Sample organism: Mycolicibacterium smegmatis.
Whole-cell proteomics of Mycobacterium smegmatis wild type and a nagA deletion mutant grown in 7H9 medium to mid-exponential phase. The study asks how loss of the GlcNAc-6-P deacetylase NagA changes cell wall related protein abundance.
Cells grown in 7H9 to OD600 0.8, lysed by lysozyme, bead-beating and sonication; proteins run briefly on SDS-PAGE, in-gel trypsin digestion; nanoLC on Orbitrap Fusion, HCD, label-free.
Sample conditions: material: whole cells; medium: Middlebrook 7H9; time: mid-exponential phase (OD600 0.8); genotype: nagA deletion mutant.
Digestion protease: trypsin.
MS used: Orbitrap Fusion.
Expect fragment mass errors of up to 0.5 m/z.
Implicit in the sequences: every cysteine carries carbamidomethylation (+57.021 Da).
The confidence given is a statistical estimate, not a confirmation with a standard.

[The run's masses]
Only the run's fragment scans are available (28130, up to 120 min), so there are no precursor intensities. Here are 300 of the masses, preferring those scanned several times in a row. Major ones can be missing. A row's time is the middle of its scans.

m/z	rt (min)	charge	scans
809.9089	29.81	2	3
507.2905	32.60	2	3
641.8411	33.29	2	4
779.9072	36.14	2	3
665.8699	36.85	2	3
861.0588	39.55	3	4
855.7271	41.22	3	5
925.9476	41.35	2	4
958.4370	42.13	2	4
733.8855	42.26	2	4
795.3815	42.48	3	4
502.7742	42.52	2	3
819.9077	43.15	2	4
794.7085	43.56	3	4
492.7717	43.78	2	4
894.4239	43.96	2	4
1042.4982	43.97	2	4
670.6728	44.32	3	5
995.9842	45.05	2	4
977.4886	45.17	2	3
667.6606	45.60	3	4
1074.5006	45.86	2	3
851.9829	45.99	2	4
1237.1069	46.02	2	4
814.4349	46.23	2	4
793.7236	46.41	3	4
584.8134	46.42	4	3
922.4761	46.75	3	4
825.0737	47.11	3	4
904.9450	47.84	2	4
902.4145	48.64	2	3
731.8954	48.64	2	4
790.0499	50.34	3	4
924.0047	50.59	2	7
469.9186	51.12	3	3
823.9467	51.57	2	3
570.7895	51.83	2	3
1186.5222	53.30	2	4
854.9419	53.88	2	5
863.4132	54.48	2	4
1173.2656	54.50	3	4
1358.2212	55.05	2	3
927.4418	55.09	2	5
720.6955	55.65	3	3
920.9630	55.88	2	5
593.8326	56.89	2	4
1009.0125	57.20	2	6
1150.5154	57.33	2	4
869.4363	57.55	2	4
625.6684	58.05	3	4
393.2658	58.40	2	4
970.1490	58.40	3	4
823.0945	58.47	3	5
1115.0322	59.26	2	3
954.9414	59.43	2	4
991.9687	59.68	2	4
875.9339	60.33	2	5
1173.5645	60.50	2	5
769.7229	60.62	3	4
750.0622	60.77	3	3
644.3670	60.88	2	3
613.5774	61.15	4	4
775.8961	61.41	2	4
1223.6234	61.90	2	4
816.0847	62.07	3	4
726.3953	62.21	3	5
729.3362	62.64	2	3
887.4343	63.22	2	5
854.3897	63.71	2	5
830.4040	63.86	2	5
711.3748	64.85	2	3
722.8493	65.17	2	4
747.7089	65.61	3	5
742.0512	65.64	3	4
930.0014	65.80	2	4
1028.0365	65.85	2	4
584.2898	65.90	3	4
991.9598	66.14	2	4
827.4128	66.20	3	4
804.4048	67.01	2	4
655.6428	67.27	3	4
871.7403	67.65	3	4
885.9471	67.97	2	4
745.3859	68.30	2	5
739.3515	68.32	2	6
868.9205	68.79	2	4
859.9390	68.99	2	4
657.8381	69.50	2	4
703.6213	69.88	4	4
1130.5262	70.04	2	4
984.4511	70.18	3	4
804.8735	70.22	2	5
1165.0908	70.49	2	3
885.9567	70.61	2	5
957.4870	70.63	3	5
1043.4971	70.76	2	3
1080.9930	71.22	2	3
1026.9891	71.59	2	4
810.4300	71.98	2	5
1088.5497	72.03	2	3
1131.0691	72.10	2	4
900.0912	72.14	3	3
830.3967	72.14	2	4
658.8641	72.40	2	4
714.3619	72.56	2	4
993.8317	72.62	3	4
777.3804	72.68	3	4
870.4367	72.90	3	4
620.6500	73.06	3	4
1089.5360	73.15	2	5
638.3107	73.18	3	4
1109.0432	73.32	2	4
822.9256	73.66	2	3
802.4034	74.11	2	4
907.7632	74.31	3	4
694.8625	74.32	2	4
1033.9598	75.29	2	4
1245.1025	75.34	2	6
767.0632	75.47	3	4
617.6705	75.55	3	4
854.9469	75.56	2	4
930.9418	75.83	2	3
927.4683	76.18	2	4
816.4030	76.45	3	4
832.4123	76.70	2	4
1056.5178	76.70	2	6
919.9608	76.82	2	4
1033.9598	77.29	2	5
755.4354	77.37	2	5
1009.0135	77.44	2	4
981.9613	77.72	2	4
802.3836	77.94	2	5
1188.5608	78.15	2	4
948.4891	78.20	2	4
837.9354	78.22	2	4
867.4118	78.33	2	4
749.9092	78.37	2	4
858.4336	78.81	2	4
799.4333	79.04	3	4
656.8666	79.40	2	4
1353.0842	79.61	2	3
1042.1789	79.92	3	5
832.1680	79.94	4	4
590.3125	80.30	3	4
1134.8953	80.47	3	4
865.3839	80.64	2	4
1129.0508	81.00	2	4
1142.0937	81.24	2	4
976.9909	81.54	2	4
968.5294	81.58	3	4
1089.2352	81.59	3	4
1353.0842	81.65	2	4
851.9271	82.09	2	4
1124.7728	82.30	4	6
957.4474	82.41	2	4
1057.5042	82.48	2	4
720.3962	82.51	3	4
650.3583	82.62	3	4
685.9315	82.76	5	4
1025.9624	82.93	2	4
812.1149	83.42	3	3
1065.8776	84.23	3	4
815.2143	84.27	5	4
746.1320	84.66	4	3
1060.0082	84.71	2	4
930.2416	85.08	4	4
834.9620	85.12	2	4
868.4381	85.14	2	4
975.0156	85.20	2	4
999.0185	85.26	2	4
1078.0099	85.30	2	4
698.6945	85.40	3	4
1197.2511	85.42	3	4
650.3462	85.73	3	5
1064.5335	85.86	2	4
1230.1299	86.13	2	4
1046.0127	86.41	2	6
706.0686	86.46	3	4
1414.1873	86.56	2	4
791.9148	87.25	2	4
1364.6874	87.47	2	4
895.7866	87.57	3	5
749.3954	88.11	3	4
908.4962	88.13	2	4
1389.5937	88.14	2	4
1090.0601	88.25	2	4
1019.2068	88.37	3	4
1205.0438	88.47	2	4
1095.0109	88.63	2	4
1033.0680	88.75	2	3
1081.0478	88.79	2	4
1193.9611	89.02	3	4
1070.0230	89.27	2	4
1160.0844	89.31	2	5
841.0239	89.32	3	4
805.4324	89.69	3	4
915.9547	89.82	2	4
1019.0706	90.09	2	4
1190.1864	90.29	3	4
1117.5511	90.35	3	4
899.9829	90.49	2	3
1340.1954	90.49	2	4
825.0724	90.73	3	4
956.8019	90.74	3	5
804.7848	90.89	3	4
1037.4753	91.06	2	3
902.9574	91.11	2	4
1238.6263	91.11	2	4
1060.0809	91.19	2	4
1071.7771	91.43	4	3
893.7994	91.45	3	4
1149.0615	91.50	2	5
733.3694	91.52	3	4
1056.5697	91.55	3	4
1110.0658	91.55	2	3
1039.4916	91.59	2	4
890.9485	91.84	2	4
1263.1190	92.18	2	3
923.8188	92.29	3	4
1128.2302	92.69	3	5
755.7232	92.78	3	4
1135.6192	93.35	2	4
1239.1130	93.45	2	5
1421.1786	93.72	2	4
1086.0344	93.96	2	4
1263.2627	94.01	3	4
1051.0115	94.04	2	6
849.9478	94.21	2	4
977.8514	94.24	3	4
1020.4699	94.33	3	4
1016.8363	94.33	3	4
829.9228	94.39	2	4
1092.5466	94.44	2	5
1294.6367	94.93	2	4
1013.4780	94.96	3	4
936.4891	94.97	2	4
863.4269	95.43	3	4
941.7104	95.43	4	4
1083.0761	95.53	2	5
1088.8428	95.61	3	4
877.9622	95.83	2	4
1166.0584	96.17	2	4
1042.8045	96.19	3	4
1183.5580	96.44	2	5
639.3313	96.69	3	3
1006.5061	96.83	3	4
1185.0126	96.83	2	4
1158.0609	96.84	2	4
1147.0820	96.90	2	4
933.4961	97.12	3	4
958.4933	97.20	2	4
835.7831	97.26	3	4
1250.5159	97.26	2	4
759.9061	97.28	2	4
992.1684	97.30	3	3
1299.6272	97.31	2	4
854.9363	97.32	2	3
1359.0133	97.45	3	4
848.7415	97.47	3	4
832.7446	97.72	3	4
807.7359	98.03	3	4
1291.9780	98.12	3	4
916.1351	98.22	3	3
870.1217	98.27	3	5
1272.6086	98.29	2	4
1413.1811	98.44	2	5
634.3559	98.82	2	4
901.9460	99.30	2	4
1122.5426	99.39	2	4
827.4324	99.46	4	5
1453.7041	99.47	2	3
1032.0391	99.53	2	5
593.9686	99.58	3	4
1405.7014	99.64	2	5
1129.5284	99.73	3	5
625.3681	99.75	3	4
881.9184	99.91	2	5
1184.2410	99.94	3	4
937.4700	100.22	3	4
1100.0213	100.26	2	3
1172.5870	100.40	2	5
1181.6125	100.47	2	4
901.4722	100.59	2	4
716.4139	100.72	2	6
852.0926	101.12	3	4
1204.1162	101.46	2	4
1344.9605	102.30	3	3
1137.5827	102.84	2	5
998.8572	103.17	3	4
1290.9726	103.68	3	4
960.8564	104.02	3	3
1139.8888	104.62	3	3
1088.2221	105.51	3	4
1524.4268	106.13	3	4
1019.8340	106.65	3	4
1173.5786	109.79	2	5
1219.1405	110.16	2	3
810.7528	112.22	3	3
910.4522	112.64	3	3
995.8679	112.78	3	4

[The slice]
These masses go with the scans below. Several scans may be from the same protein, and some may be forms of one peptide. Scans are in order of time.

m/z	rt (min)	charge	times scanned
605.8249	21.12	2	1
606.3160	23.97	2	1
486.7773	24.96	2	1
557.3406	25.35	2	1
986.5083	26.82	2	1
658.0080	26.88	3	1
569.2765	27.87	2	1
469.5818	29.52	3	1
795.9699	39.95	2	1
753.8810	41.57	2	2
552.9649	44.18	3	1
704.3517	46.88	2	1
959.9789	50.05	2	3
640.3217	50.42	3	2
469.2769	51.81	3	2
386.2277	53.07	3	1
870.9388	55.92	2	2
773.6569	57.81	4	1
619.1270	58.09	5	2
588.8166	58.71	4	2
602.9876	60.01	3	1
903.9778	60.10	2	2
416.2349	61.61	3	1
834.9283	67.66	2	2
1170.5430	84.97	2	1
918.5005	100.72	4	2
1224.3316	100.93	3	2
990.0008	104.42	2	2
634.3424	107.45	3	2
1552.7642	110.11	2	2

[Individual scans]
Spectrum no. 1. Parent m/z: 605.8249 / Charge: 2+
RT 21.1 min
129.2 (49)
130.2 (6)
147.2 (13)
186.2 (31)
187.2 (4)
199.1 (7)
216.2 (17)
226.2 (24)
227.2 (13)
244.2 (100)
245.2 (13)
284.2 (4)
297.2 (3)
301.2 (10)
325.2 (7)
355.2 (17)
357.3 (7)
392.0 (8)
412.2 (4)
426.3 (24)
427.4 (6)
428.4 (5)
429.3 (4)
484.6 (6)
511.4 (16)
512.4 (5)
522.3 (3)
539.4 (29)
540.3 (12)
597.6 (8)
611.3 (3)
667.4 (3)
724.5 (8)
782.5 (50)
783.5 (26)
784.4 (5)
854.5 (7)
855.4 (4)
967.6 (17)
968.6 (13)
Putative IDs:
#1 NEGKPEQALPK: 99%
Ion assignments: 244.2: y2 or b2, 782.5: y7, 129.2: y1-H2O, 539.4: y5-NH3, 783.5: b7, 226.2: b2-H2O or y2-H2O, 967.6: y9 or b9, 216.2: a2, 147.2: y1, 540.3: y5-NH3 M+1, 301.2: b3, 392.0: y7(2+), 357.3: y3, 854.5: b8, 428.4: y4, 784.4: b7 M+1, 855.4: b8 M+1, 412.2: b4-NH3, 284.2: b3-NH3, 429.3: b4, 667.4: y6-H2O

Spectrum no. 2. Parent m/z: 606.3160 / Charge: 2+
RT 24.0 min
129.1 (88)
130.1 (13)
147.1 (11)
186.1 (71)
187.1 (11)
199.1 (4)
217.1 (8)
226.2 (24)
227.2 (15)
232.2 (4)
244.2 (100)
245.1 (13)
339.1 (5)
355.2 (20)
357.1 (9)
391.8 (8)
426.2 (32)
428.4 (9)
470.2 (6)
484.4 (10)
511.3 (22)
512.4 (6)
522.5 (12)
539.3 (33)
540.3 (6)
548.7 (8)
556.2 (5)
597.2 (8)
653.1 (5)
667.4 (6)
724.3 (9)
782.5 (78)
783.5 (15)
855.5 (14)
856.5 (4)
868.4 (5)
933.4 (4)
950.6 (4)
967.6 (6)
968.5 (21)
Against scan 1, the neutral mass is about 0.98 Da heavier. Shared peaks include scan 1's y1, y3, y4, y7 and y7(2+).
Putative IDs:
#1 N[+0.9840]EGKPEQALPK: 99%
Ion assignments: 244.2: y2, 129.1: y1-H2O, 782.5: y7, 539.3: y5-NH3, 226.2: y2-H2O, 968.5: b9, 783.5: y7 M+1, 855.5: b8, 245.1: b2, 147.1: y1, 484.4: y9(2+), 428.4: y4, 357.1: y3, 597.2: prec-H2O(2+), 217.1: a2, 391.8: y7(2+), 548.7: y10(2+), 967.6: y9, 667.4: y6-H2O, 540.3: y5-NH3 M+1, 556.2: y5, 856.5: b8 M+1

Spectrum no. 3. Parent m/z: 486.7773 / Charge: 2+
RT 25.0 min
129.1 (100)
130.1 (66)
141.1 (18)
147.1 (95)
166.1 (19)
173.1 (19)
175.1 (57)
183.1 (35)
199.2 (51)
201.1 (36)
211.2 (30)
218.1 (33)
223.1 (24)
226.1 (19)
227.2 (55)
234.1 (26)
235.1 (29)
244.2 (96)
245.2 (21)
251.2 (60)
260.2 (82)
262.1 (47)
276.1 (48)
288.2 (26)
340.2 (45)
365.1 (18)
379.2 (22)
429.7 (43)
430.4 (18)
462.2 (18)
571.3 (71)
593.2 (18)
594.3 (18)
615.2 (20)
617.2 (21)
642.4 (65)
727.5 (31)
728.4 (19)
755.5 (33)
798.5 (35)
Putative IDs:
#1 ADRIDALAK: 85%
Ion assignments: 129.1: y1-H2O, 147.1: y1, 571.3: b5, 642.4: b6, 755.5: b7, 218.1: y2

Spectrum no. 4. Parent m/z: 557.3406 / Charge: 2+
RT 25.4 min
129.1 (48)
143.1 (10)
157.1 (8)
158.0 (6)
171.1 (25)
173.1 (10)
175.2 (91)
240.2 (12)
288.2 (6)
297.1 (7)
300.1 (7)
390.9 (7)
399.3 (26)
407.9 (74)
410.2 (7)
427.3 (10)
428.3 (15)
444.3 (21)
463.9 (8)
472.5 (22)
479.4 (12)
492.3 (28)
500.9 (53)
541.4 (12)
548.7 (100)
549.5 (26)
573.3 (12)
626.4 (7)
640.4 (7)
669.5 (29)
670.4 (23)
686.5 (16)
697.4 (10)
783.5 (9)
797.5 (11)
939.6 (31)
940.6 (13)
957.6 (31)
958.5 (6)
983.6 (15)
Putative IDs:
#1 IGEKLELRR: 99%
Ion assignments: 548.7: prec-H2O(2+), 175.2: y1, 407.9: y6(2+), 500.9: y8(2+), 939.6: b8, 669.5: y5-NH3, 171.1: b2, 670.4: b6, 472.5: y7(2+), 444.3: y3, 686.5: y5, 983.6: y8-NH3, 428.3: b4, 940.6: b8 M+1, 573.3: y4, 541.4: b5, 797.5: y6-NH3, 143.1: a2, 427.3: y3-NH3, 783.5: b7, 157.1: y1-H2O, 410.2: b4-H2O, 300.1: b3

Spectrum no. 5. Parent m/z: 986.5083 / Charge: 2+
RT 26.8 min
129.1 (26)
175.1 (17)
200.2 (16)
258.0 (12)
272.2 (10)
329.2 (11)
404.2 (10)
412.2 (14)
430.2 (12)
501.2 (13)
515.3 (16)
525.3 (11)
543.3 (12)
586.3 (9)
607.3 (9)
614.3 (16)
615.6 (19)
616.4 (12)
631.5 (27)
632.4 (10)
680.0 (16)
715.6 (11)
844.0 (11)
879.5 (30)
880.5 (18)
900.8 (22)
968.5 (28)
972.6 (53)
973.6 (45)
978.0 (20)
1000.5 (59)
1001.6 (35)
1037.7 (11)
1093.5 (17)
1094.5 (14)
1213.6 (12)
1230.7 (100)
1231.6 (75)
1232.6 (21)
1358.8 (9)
Putative IDs:
#1 GDLSGLAKPGESNDKVTQR: 99%
Ion assignments: 1230.7: y11, 1231.6: y11 M+1, 879.5: b10-NH3, 631.5: y5, 900.8: y17(2+), 880.5: b10-NH3 M+1, 175.1: y1, 614.3: b7, 515.3: a6, 680.0: y12(2+), 412.2: b5-H2O, 258.0: a3, 543.3: b6, 1213.6: y11-NH3, 430.2: b5, 525.3: b6-H2O, 844.0: y16(2+), 715.6: y13(2+), 632.4: y5 M+1, 404.2: y3, 1358.8: y12, 586.3: a7

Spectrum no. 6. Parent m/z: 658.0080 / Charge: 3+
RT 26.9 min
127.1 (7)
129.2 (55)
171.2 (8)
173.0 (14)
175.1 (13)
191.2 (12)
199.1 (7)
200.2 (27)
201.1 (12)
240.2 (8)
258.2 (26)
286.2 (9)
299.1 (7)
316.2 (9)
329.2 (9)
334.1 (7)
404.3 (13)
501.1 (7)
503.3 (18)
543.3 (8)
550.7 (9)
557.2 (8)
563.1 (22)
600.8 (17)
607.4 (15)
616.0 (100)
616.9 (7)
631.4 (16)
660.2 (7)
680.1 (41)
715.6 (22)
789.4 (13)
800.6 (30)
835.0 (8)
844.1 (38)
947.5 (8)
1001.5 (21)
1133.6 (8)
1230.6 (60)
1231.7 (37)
The same neutral mass as scan 5, in a different charge state and at about the same time. The peaks in common include scan 5's b6, y1, y3, y5, y11, y12(2+), y13(2+) and y16(2+).
Putative IDs:
#1 GDLSGLAKPGESNDKVTQR: 99%
Ion assignments: 616.0: y11(2+), 1230.6: y11, 680.1: y12(2+), 844.1: y16(2+), 1231.7: y11 M+1, 800.6: y15(2+), 258.2: a3, 715.6: y13(2+), 563.1: y16(3+), 503.3: y4, 600.8: y17(3+), 631.4: y5, 173.0: b2, 404.3: y3, 175.1: y1, 286.2: b3, 316.2: y5(2+), 543.3: b6, 1133.6: y10, 947.5: y8, 835.0: y16-H2O(2+)

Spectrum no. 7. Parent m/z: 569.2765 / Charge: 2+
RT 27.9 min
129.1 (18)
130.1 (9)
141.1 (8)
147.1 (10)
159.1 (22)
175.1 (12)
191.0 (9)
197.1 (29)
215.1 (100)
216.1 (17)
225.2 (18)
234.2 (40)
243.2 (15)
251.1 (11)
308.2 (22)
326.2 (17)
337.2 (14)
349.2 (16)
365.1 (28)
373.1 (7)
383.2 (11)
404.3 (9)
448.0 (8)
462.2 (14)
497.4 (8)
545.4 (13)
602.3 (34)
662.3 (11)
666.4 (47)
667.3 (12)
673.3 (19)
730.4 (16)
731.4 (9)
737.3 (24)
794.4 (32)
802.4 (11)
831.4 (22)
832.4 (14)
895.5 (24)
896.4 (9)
Putative IDs:
#1 ELTGAGM[+15.9949]LDSK: 99%
Ion assignments: 215.1: a2, 666.4: y6, 234.2: y2, 794.4: y8, 737.3: y7, 895.5: y9, 129.1: y1-H2O, 225.2: b2-H2O, 326.2: b3-H2O, 349.2: y3, 243.2: b2, 462.2: y4, 667.3: y6 M+1, 383.2: b4-H2O, 147.1: y1, 896.4: y9 M+1, 448.0: y9(2+), 373.1: a4

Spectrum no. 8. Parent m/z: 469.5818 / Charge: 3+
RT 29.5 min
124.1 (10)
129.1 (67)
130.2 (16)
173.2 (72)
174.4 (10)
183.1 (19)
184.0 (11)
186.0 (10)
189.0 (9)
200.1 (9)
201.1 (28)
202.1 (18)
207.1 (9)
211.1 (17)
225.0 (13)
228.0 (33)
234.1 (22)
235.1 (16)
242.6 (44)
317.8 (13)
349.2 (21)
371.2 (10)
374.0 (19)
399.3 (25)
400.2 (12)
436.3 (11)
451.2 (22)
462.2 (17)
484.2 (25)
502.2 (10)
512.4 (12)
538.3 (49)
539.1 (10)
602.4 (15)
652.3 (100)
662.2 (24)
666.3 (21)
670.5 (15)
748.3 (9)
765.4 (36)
Against scan 7, this peptide measures about 269.19 Da heavier. The peaks in common include scan 7's y2, y3, y4 and y6. Shifted by that mass: that scan's b2 to 512.4 (b4 here).
Putative IDs:
#1 LRELTGAGM[+15.9949]LDSK: 99%
Ion assignments: 129.1: y1-H2O, 399.3: b3, 234.1: y2, 349.2: y3, 666.3: y6, 462.2: y4, 670.5: b6, 512.4: b4, 371.2: a3 or b7(2+), 200.1: b3(2+)

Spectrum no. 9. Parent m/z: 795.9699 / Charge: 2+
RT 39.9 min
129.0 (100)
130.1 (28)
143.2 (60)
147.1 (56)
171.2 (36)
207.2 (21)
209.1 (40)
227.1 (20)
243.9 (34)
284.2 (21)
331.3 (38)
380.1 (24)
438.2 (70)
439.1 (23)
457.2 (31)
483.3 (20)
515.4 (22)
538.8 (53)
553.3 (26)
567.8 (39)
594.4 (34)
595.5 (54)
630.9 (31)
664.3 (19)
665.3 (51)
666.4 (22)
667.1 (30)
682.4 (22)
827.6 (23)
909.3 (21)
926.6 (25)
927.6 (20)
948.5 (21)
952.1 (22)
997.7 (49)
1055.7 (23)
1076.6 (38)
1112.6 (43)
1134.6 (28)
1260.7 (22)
Putative IDs:
#1 GKEAAHAVALQIAALK: 98%
Ion assignments: 129.0: y1-H2O, 147.1: y1, 595.5: b12(2+), 538.8: b11(2+), 665.3: b7, 997.7: y10, 567.8: y11(2+), 1076.6: b11, 331.3: y3, 594.4: b6, 630.9: b13(2+), 457.2: b5, 1134.6: y11, 926.6: y9, 827.6: y8, 1260.7: b13, 515.4: y5, 666.4: b7 M+1, 948.5: b10

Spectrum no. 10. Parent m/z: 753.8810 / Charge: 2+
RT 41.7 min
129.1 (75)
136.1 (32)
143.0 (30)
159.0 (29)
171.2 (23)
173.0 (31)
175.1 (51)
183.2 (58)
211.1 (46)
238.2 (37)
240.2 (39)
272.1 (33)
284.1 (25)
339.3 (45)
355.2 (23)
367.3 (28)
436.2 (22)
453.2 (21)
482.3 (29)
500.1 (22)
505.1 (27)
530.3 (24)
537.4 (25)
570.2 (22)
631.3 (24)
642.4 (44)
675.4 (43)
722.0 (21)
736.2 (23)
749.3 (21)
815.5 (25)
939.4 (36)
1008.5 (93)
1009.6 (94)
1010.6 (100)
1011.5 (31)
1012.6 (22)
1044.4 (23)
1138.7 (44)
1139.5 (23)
Putative IDs:
#1 ASPLQATYGQTVDR: 90%
Ion assignments: 1010.6: y9, 175.1: y1, 1138.7: y10, 675.4: y6, 238.2: b3-H2O, 939.4: y8, 136.1: imm. Y, 1011.5: y9 M+1, 159.0: b2, 815.5: b8-NH3, 1139.5: y10 M+1, 570.2: y10(2+)

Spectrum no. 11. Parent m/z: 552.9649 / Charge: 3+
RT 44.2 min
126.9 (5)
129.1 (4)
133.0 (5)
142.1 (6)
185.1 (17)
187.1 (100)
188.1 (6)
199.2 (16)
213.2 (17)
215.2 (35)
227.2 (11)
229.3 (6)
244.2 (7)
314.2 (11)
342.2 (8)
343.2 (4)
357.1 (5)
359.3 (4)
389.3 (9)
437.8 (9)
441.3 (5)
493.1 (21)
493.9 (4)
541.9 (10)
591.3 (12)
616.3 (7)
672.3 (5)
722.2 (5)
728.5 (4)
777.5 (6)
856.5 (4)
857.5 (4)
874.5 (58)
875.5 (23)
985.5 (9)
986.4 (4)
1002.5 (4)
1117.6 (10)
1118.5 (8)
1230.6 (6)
Putative IDs:
#1 DVVLLDQPSVSDNKK: 99%
Ion assignments: 187.1: a2, 874.5: y8, 215.2: b2, 875.5: y8 M+1, 493.1: y9-H2O(2+) or y9-NH3(2+), 591.3: y5, 314.2: b3, 1117.6: y10, 985.5: y9-NH3, 437.8: y8(2+), 389.3: y3, 1118.5: y10 M+1, 1230.6: y11, 777.5: y7, 722.2: y13(2+), 1002.5: y9, 857.5: y8-NH3, 856.5: y8-H2O, 986.4: y9-NH3 M+1

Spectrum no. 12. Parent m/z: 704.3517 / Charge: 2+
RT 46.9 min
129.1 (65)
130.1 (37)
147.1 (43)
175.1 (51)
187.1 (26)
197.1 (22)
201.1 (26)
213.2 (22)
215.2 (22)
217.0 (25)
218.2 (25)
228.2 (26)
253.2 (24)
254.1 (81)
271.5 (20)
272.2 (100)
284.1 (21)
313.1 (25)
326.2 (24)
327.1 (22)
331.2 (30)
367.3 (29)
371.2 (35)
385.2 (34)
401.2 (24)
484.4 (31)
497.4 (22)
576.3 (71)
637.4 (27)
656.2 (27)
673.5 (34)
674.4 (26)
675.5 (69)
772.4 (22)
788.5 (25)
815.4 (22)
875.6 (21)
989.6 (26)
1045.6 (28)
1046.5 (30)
Putative IDs:
#1 DSSENSLVSTGLAK: 99%
Ion assignments: 272.2: b3-H2O, 576.3: y6, 675.5: y7, 129.1: y1-H2O, 175.1: a2, 147.1: y1, 371.2: y4-NH3, 331.2: y3, 201.1: y2-NH3, 989.6: y10, 788.5: y8, 218.2: y2, 313.1: y3-H2O, 401.2: b4-H2O, 815.4: b8-NH3, 875.6: y9

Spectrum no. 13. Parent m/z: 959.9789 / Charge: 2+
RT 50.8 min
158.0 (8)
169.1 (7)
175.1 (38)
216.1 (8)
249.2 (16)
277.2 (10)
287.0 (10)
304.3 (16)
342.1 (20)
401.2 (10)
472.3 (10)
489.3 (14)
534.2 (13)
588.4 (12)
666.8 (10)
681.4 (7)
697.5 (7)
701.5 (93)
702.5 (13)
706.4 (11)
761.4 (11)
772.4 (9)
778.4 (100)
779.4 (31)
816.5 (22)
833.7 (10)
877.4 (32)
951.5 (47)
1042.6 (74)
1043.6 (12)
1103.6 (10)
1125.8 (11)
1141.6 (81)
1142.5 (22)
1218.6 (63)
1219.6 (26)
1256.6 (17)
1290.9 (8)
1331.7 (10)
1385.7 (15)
Putative IDs:
#1 YLTREDVPEDIVANER: 99%
Ion assignments: 778.4: b6, 701.5: y6, 1141.6: y10, 1042.6: y9, 1218.6: b10, 951.5: prec-H2O(2+), 175.1: y1, 877.4: b7, 779.4: b6 M+1, 1219.6: b10 M+1, 816.5: y7, 1142.5: y10 M+1, 1256.6: y11, 249.2: a2, 304.3: y2, 1385.7: y12, 489.3: y4, 702.5: y6 M+1, 534.2: b4, 1043.6: y9 M+1, 588.4: y5, 761.4: b6-NH3, 472.3: y4-NH3, 1331.7: b11, 277.2: b2, 1103.6: b9, 401.2: y3-NH3

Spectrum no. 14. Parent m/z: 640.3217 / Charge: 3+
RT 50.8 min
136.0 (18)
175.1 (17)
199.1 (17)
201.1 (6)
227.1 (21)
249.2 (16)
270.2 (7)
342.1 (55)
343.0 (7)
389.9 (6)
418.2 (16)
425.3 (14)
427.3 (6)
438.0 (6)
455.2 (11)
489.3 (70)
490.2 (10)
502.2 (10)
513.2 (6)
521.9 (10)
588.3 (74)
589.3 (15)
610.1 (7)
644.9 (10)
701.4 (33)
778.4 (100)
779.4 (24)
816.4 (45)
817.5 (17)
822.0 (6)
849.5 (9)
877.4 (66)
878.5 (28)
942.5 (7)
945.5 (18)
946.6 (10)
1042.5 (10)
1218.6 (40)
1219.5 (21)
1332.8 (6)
The same neutral mass as scan 13, at another charge and at about the same time. The peaks in common include that scan's b7, b10, y1, y4, y5, y6, y7 and y9.
Putative IDs:
#1 YLTREDVPEDIVANER: 99%
Ion assignments: 778.4: b6, 588.3: y5, 489.3: y4, 877.4: b7, 816.4: y7, 1218.6: b10, 701.4: y6, 779.4: b6 M+1, 1219.5: b10 M+1, 136.0: imm. Y, 945.5: y8, 175.1: y1, 817.5: y7 M+1, 249.2: a2, 418.2: y3, 589.3: y5 M+1, 490.2: y4 M+1, 946.6: y8 M+1, 521.9: y9(2+), 1042.5: y9, 849.5: a7, 610.1: b10(2+), 389.9: b6(2+), 822.0: y14(2+)

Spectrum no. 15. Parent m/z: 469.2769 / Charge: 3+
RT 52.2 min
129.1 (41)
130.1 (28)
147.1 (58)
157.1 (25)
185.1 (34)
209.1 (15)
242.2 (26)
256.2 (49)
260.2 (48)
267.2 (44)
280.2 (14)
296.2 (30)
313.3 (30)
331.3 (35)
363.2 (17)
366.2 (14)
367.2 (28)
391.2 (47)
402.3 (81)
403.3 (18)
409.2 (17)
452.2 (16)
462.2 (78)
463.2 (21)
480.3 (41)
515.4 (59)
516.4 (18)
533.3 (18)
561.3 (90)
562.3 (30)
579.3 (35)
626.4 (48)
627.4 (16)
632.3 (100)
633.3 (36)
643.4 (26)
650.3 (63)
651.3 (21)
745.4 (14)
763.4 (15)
Against scan 9, the neutral mass is about 185.12 Da lighter. Recurring here: scan 9's y1, y3 and y5. Moved by the same mass: that scan's b6 to 409.2 (b4 here), b7 to 480.3 (b5 here), b10 to 763.4 (b8 here).
Putative IDs:
#1 EAAHAVALQIAALK: 99%
Ion assignments: 561.3: b6-H2O, 402.3: y4, 462.2: b5-H2O, 650.3: b7, 515.4: y5, 147.1: y1, 260.2: y2, 391.2: b4-H2O, 129.1: y1-H2O, 480.3: b5, 579.3: b6, 331.3: y3, 562.3: b6-H2O M+1, 242.2: y2-H2O, 643.4: y6, 463.2: b5-H2O M+1, 651.3: b7 M+1, 516.4: y5 M+1, 403.3: y4 M+1, 409.2: b4, 452.2: a5, 763.4: b8, 745.4: b8-H2O

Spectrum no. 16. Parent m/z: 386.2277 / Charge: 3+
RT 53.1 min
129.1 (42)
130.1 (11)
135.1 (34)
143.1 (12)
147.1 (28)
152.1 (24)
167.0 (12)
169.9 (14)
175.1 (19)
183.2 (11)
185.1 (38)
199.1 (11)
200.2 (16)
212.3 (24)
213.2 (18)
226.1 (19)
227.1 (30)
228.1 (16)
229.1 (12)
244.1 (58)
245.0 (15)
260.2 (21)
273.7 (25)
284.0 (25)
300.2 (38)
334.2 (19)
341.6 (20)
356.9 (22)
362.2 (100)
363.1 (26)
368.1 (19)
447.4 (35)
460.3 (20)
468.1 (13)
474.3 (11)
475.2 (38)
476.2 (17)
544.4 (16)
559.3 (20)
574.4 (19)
Putative IDs:
#1 NGANLLVLSGAK: 90%
Ion assignments: 362.2: y4, 129.1: y1-H2O, 475.2: y5, 147.1: y1, 363.1: y4 M+1, 341.6: b7(2+), 574.4: y6

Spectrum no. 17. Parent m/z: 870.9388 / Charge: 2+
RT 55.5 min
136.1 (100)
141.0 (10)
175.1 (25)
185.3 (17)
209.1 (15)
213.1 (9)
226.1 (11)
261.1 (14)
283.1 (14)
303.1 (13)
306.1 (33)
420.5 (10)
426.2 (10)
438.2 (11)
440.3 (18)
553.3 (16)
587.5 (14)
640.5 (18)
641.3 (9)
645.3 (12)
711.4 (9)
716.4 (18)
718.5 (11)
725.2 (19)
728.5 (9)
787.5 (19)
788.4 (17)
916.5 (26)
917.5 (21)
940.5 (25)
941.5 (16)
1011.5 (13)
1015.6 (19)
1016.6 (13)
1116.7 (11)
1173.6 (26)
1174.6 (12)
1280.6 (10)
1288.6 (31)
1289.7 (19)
Putative IDs:
#1 AAYFDGTVEAYLHKR: 99%
Ion assignments: 136.1: imm. Y, 306.1: b3, 1288.6: y11, 916.5: y7, 1173.6: y10, 175.1: y1, 787.5: y6, 1289.7: y11 M+1, 1015.6: y8, 440.3: y3, 716.4: y5, 553.3: y4, 587.5: y10(2+), 303.1: y2, 1016.6: y8 M+1, 1174.6: y10 M+1, 645.3: y11(2+), 718.5: y12(2+), 1116.7: y9

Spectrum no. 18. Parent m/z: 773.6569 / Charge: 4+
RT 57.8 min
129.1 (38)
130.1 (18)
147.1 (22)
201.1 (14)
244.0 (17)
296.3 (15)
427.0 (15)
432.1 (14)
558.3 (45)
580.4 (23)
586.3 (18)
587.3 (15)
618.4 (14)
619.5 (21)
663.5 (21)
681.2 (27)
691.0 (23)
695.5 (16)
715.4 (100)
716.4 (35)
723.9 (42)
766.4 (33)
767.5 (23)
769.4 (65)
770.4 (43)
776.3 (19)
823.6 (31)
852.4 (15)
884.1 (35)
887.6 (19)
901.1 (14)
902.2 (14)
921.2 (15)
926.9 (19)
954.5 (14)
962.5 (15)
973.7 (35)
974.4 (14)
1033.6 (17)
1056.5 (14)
Putative IDs:
#1 VTIEHDAPVALGDKLEIISHTHPPGTTDK: 99%
Ion assignments: 715.4: y7, 769.4: prec-H2O(4+), 723.9: b14(2+), 129.1: y1-H2O, 973.7: y18(2+), 716.4: y7 M+1, 884.1: y25(3+), 766.4: b7, 823.6: y15(2+), 580.4: b5, 147.1: y1, 887.6: y16(2+), 926.9: y26(3+), 776.3: y22(3+), 1033.6: b10, 695.5: b6, 427.0: y8(2+), 296.3: b3-H2O, 852.4: y8, 962.5: b9, 618.4: y6, 201.1: b2

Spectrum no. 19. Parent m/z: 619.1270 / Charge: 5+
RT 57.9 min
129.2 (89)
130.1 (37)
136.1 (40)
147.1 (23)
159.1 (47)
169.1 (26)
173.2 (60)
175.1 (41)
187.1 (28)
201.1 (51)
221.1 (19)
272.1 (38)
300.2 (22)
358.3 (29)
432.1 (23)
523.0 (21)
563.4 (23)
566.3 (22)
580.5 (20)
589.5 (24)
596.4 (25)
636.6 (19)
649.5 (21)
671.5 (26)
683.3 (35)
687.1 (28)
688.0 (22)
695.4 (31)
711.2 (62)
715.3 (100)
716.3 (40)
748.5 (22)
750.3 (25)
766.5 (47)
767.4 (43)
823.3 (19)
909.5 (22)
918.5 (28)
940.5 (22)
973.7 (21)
The same neutral mass as scan 18, at another charge and at about the same time. Shared peaks include that scan's b2, b6, b7, y1, y7, y15(2+) and y18(2+).
Putative IDs:
#1 VTIEHDAPVALGDKLEIISHTHPPGTTDK: 90%
Ion assignments: 715.3: y7, 129.2: y1-H2O, 173.2: a2, 201.1: b2, 766.5: b7, 716.3: y7 M+1, 695.4: b6, 358.3: y7(2+), 687.1: y19(3+), 589.5: y11(2+), 432.1: b8(2+), 147.1: y1, 748.5: b7-H2O, 649.5: y18(3+), 973.7: y18(2+), 823.3: y15(2+)

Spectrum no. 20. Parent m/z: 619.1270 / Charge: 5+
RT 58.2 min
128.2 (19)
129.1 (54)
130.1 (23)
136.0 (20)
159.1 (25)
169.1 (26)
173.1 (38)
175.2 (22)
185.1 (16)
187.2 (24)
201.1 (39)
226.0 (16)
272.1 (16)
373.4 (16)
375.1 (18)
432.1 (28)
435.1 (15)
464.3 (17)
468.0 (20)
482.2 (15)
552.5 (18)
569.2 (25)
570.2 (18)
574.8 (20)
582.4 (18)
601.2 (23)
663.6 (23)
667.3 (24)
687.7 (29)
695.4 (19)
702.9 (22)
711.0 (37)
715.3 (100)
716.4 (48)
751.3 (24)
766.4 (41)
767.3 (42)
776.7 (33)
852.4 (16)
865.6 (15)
Same precursor as scan 19 and at about the same time. Recurring here: that scan's b2, b6, b7, b8(2+) and y7.
Putative IDs:
#1 VTIEHDAPVALGDKLEIISHTHPPGTTDK: 90%
Ion assignments: 715.3: y7, 129.1: y1-H2O, 716.4: y7 M+1, 767.3: y14(2+), 766.4: b7, 201.1: b2, 173.1: a2, 711.0: y20(3+), 432.1: b8(2+), 695.4: b6, 464.3: y4, 852.4: y8

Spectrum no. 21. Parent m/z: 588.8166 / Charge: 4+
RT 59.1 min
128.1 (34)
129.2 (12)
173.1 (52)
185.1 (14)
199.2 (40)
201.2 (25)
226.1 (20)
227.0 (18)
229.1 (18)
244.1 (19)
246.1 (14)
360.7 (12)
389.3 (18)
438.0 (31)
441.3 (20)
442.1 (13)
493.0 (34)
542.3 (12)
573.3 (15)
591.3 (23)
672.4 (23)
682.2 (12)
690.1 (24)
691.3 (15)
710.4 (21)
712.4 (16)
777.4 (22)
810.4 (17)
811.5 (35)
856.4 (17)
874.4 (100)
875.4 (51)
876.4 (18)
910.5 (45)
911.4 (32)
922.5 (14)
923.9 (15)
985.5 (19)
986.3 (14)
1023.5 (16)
Relative to scan 11, the neutral mass is about 695.36 Da heavier. Recurring here: scan 11's y3, y5, y7, y8 and y8(2+). Moved by the same mass: that scan's b2 to 910.5 (b8 here).
Putative IDs:
#1 VTGFYKDVVLLDQPSVSDNKK: 90%
Ion assignments: 874.4: y8, 173.1: a2, 875.4: y8 M+1, 910.5: b8, 811.5: b7, 911.4: b8 M+1, 438.0: y8(2+), 201.2: b2, 672.4: y12(2+) or y6-H2O, 591.3: y5, 777.4: y7, 985.5: y9-NH3, 389.3: y3, 856.4: y8-H2O, 573.3: y5-H2O, 986.3: y9-NH3 M+1

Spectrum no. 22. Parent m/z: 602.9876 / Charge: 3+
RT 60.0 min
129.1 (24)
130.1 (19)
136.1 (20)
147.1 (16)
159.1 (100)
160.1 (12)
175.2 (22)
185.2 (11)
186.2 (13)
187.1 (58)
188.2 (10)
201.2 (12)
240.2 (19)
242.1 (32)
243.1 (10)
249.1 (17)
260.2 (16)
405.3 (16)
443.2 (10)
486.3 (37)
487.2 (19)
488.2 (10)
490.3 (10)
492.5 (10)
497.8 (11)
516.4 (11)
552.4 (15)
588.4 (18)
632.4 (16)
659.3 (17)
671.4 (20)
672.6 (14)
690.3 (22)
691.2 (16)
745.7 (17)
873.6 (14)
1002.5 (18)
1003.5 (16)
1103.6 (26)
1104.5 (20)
Putative IDs:
#1 SVIQYLTSDEGKPELK: 99%
Ion assignments: 159.1: a2, 187.1: b2, 486.3: y4, 242.1: y2-H2O, 1103.6: y10, 129.1: y1-H2O, 690.3: y12(2+), 1104.5: y10 M+1, 136.1: imm. Y, 671.4: y6, 1002.5: y9, 588.4: b11-H2O(2+), 147.1: y1, 260.2: y2, 552.4: y10(2+)

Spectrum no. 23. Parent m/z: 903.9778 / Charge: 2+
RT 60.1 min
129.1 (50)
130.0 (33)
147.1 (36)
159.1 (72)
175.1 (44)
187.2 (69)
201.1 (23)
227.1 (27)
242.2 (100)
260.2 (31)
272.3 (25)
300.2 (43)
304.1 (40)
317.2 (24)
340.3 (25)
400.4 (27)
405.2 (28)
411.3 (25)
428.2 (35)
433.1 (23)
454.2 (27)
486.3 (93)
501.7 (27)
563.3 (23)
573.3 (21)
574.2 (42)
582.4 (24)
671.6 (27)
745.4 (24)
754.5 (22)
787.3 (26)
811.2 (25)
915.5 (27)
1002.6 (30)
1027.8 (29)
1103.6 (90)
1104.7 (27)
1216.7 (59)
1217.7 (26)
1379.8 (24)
The same neutral mass as scan 22, at another charge and at about the same time. Shared peaks include scan 22's b2, y1, y2, y4, y6, y9 and y10.
Putative IDs:
#1 SVIQYLTSDEGKPELK: 99%
Ion assignments: 242.2: y2-H2O, 486.3: y4, 1103.6: y10, 159.1: a2, 187.2: b2, 1216.7: y11, 129.1: y1-H2O, 300.2: b3, 147.1: y1, 428.2: b4, 260.2: y2, 1002.6: y9, 915.5: y8, 400.4: a4, 1104.7: y10 M+1, 501.7: y9(2+), 671.6: y6, 1217.7: y11 M+1, 787.3: b7-H2O, 272.3: a3, 411.3: b4-NH3, 811.2: y14(2+), 745.4: y13-H2O(2+), 1379.8: y12, 563.3: a5, 754.5: y13(2+), 573.3: b5-H2O

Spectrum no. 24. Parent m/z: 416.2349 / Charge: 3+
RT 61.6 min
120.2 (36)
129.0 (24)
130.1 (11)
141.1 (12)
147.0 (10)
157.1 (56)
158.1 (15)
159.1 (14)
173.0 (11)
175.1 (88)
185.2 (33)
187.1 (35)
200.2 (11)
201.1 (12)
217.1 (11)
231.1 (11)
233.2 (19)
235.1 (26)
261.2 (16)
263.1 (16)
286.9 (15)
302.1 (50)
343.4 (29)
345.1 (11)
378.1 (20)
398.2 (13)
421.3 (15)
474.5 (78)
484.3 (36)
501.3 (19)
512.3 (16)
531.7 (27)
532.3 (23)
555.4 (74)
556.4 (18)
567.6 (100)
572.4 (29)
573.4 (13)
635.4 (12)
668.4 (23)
Putative IDs:
#1 IADDFLAGLRR: 99%
Ion assignments: 567.6: y10(2+), 175.1: y1, 474.5: y8(2+), 157.1: a2 or y1-H2O, 120.2: imm. F, 185.2: b2, 343.4: y6(2+), 572.4: y5, 531.7: y9(2+), 501.3: y4, 286.9: y5(2+), 573.4: y5 M+1

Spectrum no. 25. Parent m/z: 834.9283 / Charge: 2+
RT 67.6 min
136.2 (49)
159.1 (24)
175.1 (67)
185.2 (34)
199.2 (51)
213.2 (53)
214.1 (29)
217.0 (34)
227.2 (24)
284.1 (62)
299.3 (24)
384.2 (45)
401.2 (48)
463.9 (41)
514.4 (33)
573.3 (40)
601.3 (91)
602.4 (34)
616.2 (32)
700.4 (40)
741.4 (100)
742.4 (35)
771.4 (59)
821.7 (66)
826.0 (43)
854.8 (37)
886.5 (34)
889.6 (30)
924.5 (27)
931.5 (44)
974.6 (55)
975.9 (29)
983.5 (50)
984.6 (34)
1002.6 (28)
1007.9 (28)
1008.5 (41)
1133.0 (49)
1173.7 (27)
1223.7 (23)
Putative IDs:
#1 QLGFEDTHPAWIVR: 90%
Ion assignments: 741.4: y6, 175.1: y1, 826.0: prec-H2O(2+), 573.3: y4, 742.4: y6 M+1, 159.1: imm. W, 299.3: b3, 1223.7: y10

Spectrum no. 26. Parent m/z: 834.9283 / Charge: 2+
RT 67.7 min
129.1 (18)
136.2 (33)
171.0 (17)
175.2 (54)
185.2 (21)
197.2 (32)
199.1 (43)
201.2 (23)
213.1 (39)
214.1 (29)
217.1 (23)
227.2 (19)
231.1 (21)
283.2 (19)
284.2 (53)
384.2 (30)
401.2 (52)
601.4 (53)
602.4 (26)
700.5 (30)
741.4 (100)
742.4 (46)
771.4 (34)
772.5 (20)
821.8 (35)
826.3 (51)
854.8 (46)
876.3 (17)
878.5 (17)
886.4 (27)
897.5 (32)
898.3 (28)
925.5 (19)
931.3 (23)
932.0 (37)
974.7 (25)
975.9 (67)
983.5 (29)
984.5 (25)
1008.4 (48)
Putative IDs:
#1 QLGFEDTHPAWIVR: 60%
Ion assignments: 741.4: y6, 175.2: y1, 826.3: prec-H2O(2+), 742.4: y6 M+1, 878.5: y7

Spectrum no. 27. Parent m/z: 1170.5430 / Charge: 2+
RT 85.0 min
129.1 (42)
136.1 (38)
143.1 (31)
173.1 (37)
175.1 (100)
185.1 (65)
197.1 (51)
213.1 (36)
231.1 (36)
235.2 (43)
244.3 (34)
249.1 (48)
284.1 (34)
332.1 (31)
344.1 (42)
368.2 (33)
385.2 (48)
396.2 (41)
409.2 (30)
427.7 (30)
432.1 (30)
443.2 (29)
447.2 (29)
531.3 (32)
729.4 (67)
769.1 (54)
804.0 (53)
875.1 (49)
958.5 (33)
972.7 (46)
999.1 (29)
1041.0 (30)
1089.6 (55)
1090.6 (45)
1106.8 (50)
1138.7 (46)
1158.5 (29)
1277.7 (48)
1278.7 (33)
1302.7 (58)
Putative IDs:
#1 TM[+15.9949]M[+15.9949]PVPDPHPDVFDTGWPLR: 90%
Ion assignments: 175.1: y1, 729.4: y6, 1302.7: y11, 769.1: y13(2+), 875.1: y15(2+), 385.2: y3, 249.1: b2, 1090.6: y9, 396.2: b3, 231.1: b2-H2O, 368.2: a3

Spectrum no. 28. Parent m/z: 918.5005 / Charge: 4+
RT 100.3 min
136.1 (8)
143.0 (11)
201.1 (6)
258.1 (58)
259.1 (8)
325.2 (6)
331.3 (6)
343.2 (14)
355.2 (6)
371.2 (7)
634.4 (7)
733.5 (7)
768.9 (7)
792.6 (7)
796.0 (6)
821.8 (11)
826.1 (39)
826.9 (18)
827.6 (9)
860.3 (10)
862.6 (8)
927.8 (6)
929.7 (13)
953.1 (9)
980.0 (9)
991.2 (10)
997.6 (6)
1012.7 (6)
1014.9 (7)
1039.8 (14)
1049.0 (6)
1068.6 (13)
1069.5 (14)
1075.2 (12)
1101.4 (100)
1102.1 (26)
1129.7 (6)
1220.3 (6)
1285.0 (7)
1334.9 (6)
Compared with scan 9, this peptide measures about 2080.05 Da heavier. Shared peaks include scan 9's y3, y8 and y10.
Putative IDs:
#1 AADLPPAVGVLVEYQAGDADKGKEAAHAVALQIAALK: 90%
Ion assignments: 258.1: b3, 1069.5: b22(2+), 343.2: a4, 1068.6: y32(3+), 143.0: b2, 860.3: y17(2+), 827.6: y8, 953.1: y19(2+), 136.1: imm. Y, 1285.0: y25(2+), 371.2: b4, 792.6: b9, 331.3: y3, 997.6: y10, 1012.7: y30(3+), 1129.7: y23-H2O(2+), 796.0: y16(2+), 1220.3: y24(2+)

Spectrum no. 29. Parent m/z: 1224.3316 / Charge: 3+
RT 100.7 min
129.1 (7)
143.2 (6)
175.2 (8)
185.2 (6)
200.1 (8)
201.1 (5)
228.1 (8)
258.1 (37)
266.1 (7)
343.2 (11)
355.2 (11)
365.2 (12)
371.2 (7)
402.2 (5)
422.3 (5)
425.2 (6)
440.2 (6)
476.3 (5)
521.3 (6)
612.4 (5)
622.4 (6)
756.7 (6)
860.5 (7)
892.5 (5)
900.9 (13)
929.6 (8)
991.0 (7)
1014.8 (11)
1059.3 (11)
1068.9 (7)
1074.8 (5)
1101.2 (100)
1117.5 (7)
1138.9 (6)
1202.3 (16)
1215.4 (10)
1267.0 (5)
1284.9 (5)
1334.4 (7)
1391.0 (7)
Same neutral mass as scan 28, at another charge and at about the same time. Recurring here: scan 28's b2, b3, b4, y25(2+) and y32(3+).
Putative IDs:
#1 AADLPPAVGVLVEYQAGDADKGKEAAHAVALQIAALK: 90%
Ion assignments: 1101.2: y33(3+), 258.1: b3, 343.2: a4, 371.2: b4, 1391.0: y27(2+), 129.1: y1-H2O, 1068.9: y32(3+), 1334.4: y26(2+), 143.2: b2, 440.2: a5, 756.7: y7, 402.2: y4, 1074.8: y22(2+), 1284.9: y25(2+), 612.4: y18(3+)

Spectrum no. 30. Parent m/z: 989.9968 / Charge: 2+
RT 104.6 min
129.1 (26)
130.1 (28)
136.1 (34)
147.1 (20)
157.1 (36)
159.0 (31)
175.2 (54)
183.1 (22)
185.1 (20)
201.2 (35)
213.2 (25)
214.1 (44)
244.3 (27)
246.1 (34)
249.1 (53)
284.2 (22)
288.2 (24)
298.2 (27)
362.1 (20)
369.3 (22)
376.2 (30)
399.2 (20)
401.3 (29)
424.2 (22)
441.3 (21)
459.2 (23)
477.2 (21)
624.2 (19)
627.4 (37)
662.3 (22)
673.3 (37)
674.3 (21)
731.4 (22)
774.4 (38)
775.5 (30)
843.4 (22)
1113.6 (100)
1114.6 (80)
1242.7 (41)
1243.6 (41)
Putative IDs:
#1 TM[+15.9949]IDM[+15.9949]IEPIEFPELLR: 99%
Ion assignments: 1113.6: y9, 1114.6: y9 M+1, 175.2: y1, 249.1: b2, 1242.7: y10, 774.4: y6, 627.4: y5, 157.1: y1-H2O, 401.3: y3, 288.2: y2, 459.2: b4-H2O, 477.2: b4, 362.1: b3, 624.2: b5

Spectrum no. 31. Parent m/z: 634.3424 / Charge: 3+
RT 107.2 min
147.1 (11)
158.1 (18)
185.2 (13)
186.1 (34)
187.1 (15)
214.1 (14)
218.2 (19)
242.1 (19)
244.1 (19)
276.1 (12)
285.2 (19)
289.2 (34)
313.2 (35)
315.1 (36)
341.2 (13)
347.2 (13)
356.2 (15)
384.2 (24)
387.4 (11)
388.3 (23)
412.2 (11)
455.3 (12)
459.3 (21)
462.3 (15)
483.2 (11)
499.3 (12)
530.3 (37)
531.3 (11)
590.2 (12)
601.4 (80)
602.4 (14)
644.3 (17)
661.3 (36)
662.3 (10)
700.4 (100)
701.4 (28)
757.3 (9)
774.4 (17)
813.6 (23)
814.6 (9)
Putative IDs:
#1 NAEFQALADQIVAAAVAAK: 99%
Ion assignments: 700.4: y8, 601.4: y7, 530.3: y6, 661.3: b6, 315.1: b3, 186.1: b2, 289.2: y3, 701.4: y8 M+1, 813.6: y9, 388.3: y4, 459.3: y5, 218.2: y2, 158.1: a2, 774.4: b7, 644.3: b6-NH3, 462.3: b4, 602.4: y7 M+1, 590.2: b5, 147.1: y1, 531.3: y6 M+1, 662.3: b6 M+1, 814.6: y9 M+1, 757.3: b15(2+) or b7-NH3

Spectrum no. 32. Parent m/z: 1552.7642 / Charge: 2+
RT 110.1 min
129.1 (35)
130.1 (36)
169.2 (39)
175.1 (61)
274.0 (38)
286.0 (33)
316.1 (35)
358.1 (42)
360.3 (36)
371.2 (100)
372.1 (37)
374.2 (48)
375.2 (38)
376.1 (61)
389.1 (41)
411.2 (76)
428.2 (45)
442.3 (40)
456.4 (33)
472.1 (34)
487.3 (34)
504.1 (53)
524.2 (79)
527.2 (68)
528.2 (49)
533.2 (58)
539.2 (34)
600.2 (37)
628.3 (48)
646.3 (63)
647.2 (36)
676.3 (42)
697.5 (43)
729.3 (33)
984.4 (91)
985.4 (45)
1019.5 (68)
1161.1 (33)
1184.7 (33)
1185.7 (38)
Putative IDs:
#1 AADTGDDWTPTGFPVEFLSLGTEGIGVPVR: 90%
Ion assignments: 371.2: y3, 984.4: y10, 527.2: y5, 646.3: b7, 175.1: y1, 985.4: y10 M+1, 697.5: y7, 274.0: y2, 1184.7: y12

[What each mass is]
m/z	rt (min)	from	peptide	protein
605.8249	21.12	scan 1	NEGKPEQALPK	tsf
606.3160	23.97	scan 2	N[+0.9840]EGKPEQALPK	tsf
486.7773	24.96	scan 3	ADRIDALAK	-
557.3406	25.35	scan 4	IGEKLELRR	tsf
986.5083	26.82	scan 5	GDLSGLAKPGESNDKVTQR	ATP/GTP-binding site motif A (I7G5W6)
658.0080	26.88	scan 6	GDLSGLAKPGESNDKVTQR	ATP/GTP-binding site motif A (I7G5W6)
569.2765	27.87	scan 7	ELTGAGM[+15.9949]LDSK	tsf
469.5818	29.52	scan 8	LRELTGAGM[+15.9949]LDSK	tsf
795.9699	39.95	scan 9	GKEAAHAVALQIAALK	tsf
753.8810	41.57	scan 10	ASPLQATYGQTVDR	ATP/GTP-binding site motif A (I7G5W6)
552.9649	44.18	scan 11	DVVLLDQPSVSDNKK	tsf
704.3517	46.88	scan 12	DSSENSLVSTGLAK	Acyl-ACP thioesterase superfamily protein (A0QQX4)
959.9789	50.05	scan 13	YLTREDVPEDIVANER	tsf
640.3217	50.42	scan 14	YLTREDVPEDIVANER	tsf
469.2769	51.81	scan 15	EAAHAVALQIAALK	tsf
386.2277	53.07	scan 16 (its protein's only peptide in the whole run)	NGANLLVLSGAK	histidine kinase (I7G4G6) (rests on one peptide)
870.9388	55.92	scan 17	AAYFDGTVEAYLHKR	tsf
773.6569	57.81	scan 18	VTIEHDAPVALGDKLEIISHTHPPGTTDK	Acyl-ACP thioesterase superfamily protein (A0QQX4)
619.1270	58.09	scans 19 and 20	VTIEHDAPVALGDKLEIISHTHPPGTTDK	Acyl-ACP thioesterase superfamily protein (A0QQX4)
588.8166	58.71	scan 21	VTGFYKDVVLLDQPSVSDNKK	tsf
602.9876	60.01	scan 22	SVIQYLTSDEGKPELK	ATP/GTP-binding site motif A (I7G5W6)
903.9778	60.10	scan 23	SVIQYLTSDEGKPELK	ATP/GTP-binding site motif A (I7G5W6)
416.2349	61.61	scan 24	IADDFLAGLRR	Acyl-ACP thioesterase superfamily protein (A0QQX4)
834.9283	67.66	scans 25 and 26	QLGFEDTHPAWIVR	Acyl-ACP thioesterase superfamily protein (A0QQX4)
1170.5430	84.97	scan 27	TM[+15.9949]M[+15.9949]PVPDPHPDVFDTGWPLR	Acyl-ACP thioesterase superfamily protein (A0QQX4)
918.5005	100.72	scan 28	AADLPPAVGVLVEYQAGDADKGKEAAHAVALQIAALK	tsf
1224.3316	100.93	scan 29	AADLPPAVGVLVEYQAGDADKGKEAAHAVALQIAALK	tsf
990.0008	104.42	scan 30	TM[+15.9949]IDM[+15.9949]IEPIEFPELLR	Acyl-ACP thioesterase superfamily protein (A0QQX4)
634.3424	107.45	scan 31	NAEFQALADQIVAAAVAAK	tsf
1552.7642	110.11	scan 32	AADTGDDWTPTGFPVEFLSLGTEGIGVPVR	ATP/GTP-binding site motif A (I7G5W6)

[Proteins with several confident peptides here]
- Scans 1, 2, 4, 7, 8, 9, 11, 13, 14, 15, 17, 21, 28, 29 and 31: 12 peptides of Elongation factor Ts (tsf, A0QVB9). These scans cover residues 12-24, 82-100, 128-188, 191-206, 215-225 and 231-251 of its 275 residues.
- Scans 5, 6, 10, 22, 23 and 32: 4 peptides of ATP/GTP-binding site motif A (MSMEI_4606, I7G5W6). These scans cover residues 173-221, 268-283 and 514-527 of its 609 residues.
- Scans 12, 18, 19, 20, 24, 25, 27 and 30: 6 peptides of Acyl-ACP thioesterase superfamily protein (MSMEG_0909, A0QQX4). These scans cover residues 10-43, 72-85, 87-102, 148-158 and 224-252 of its 282 residues. Scan 26 may belong here too.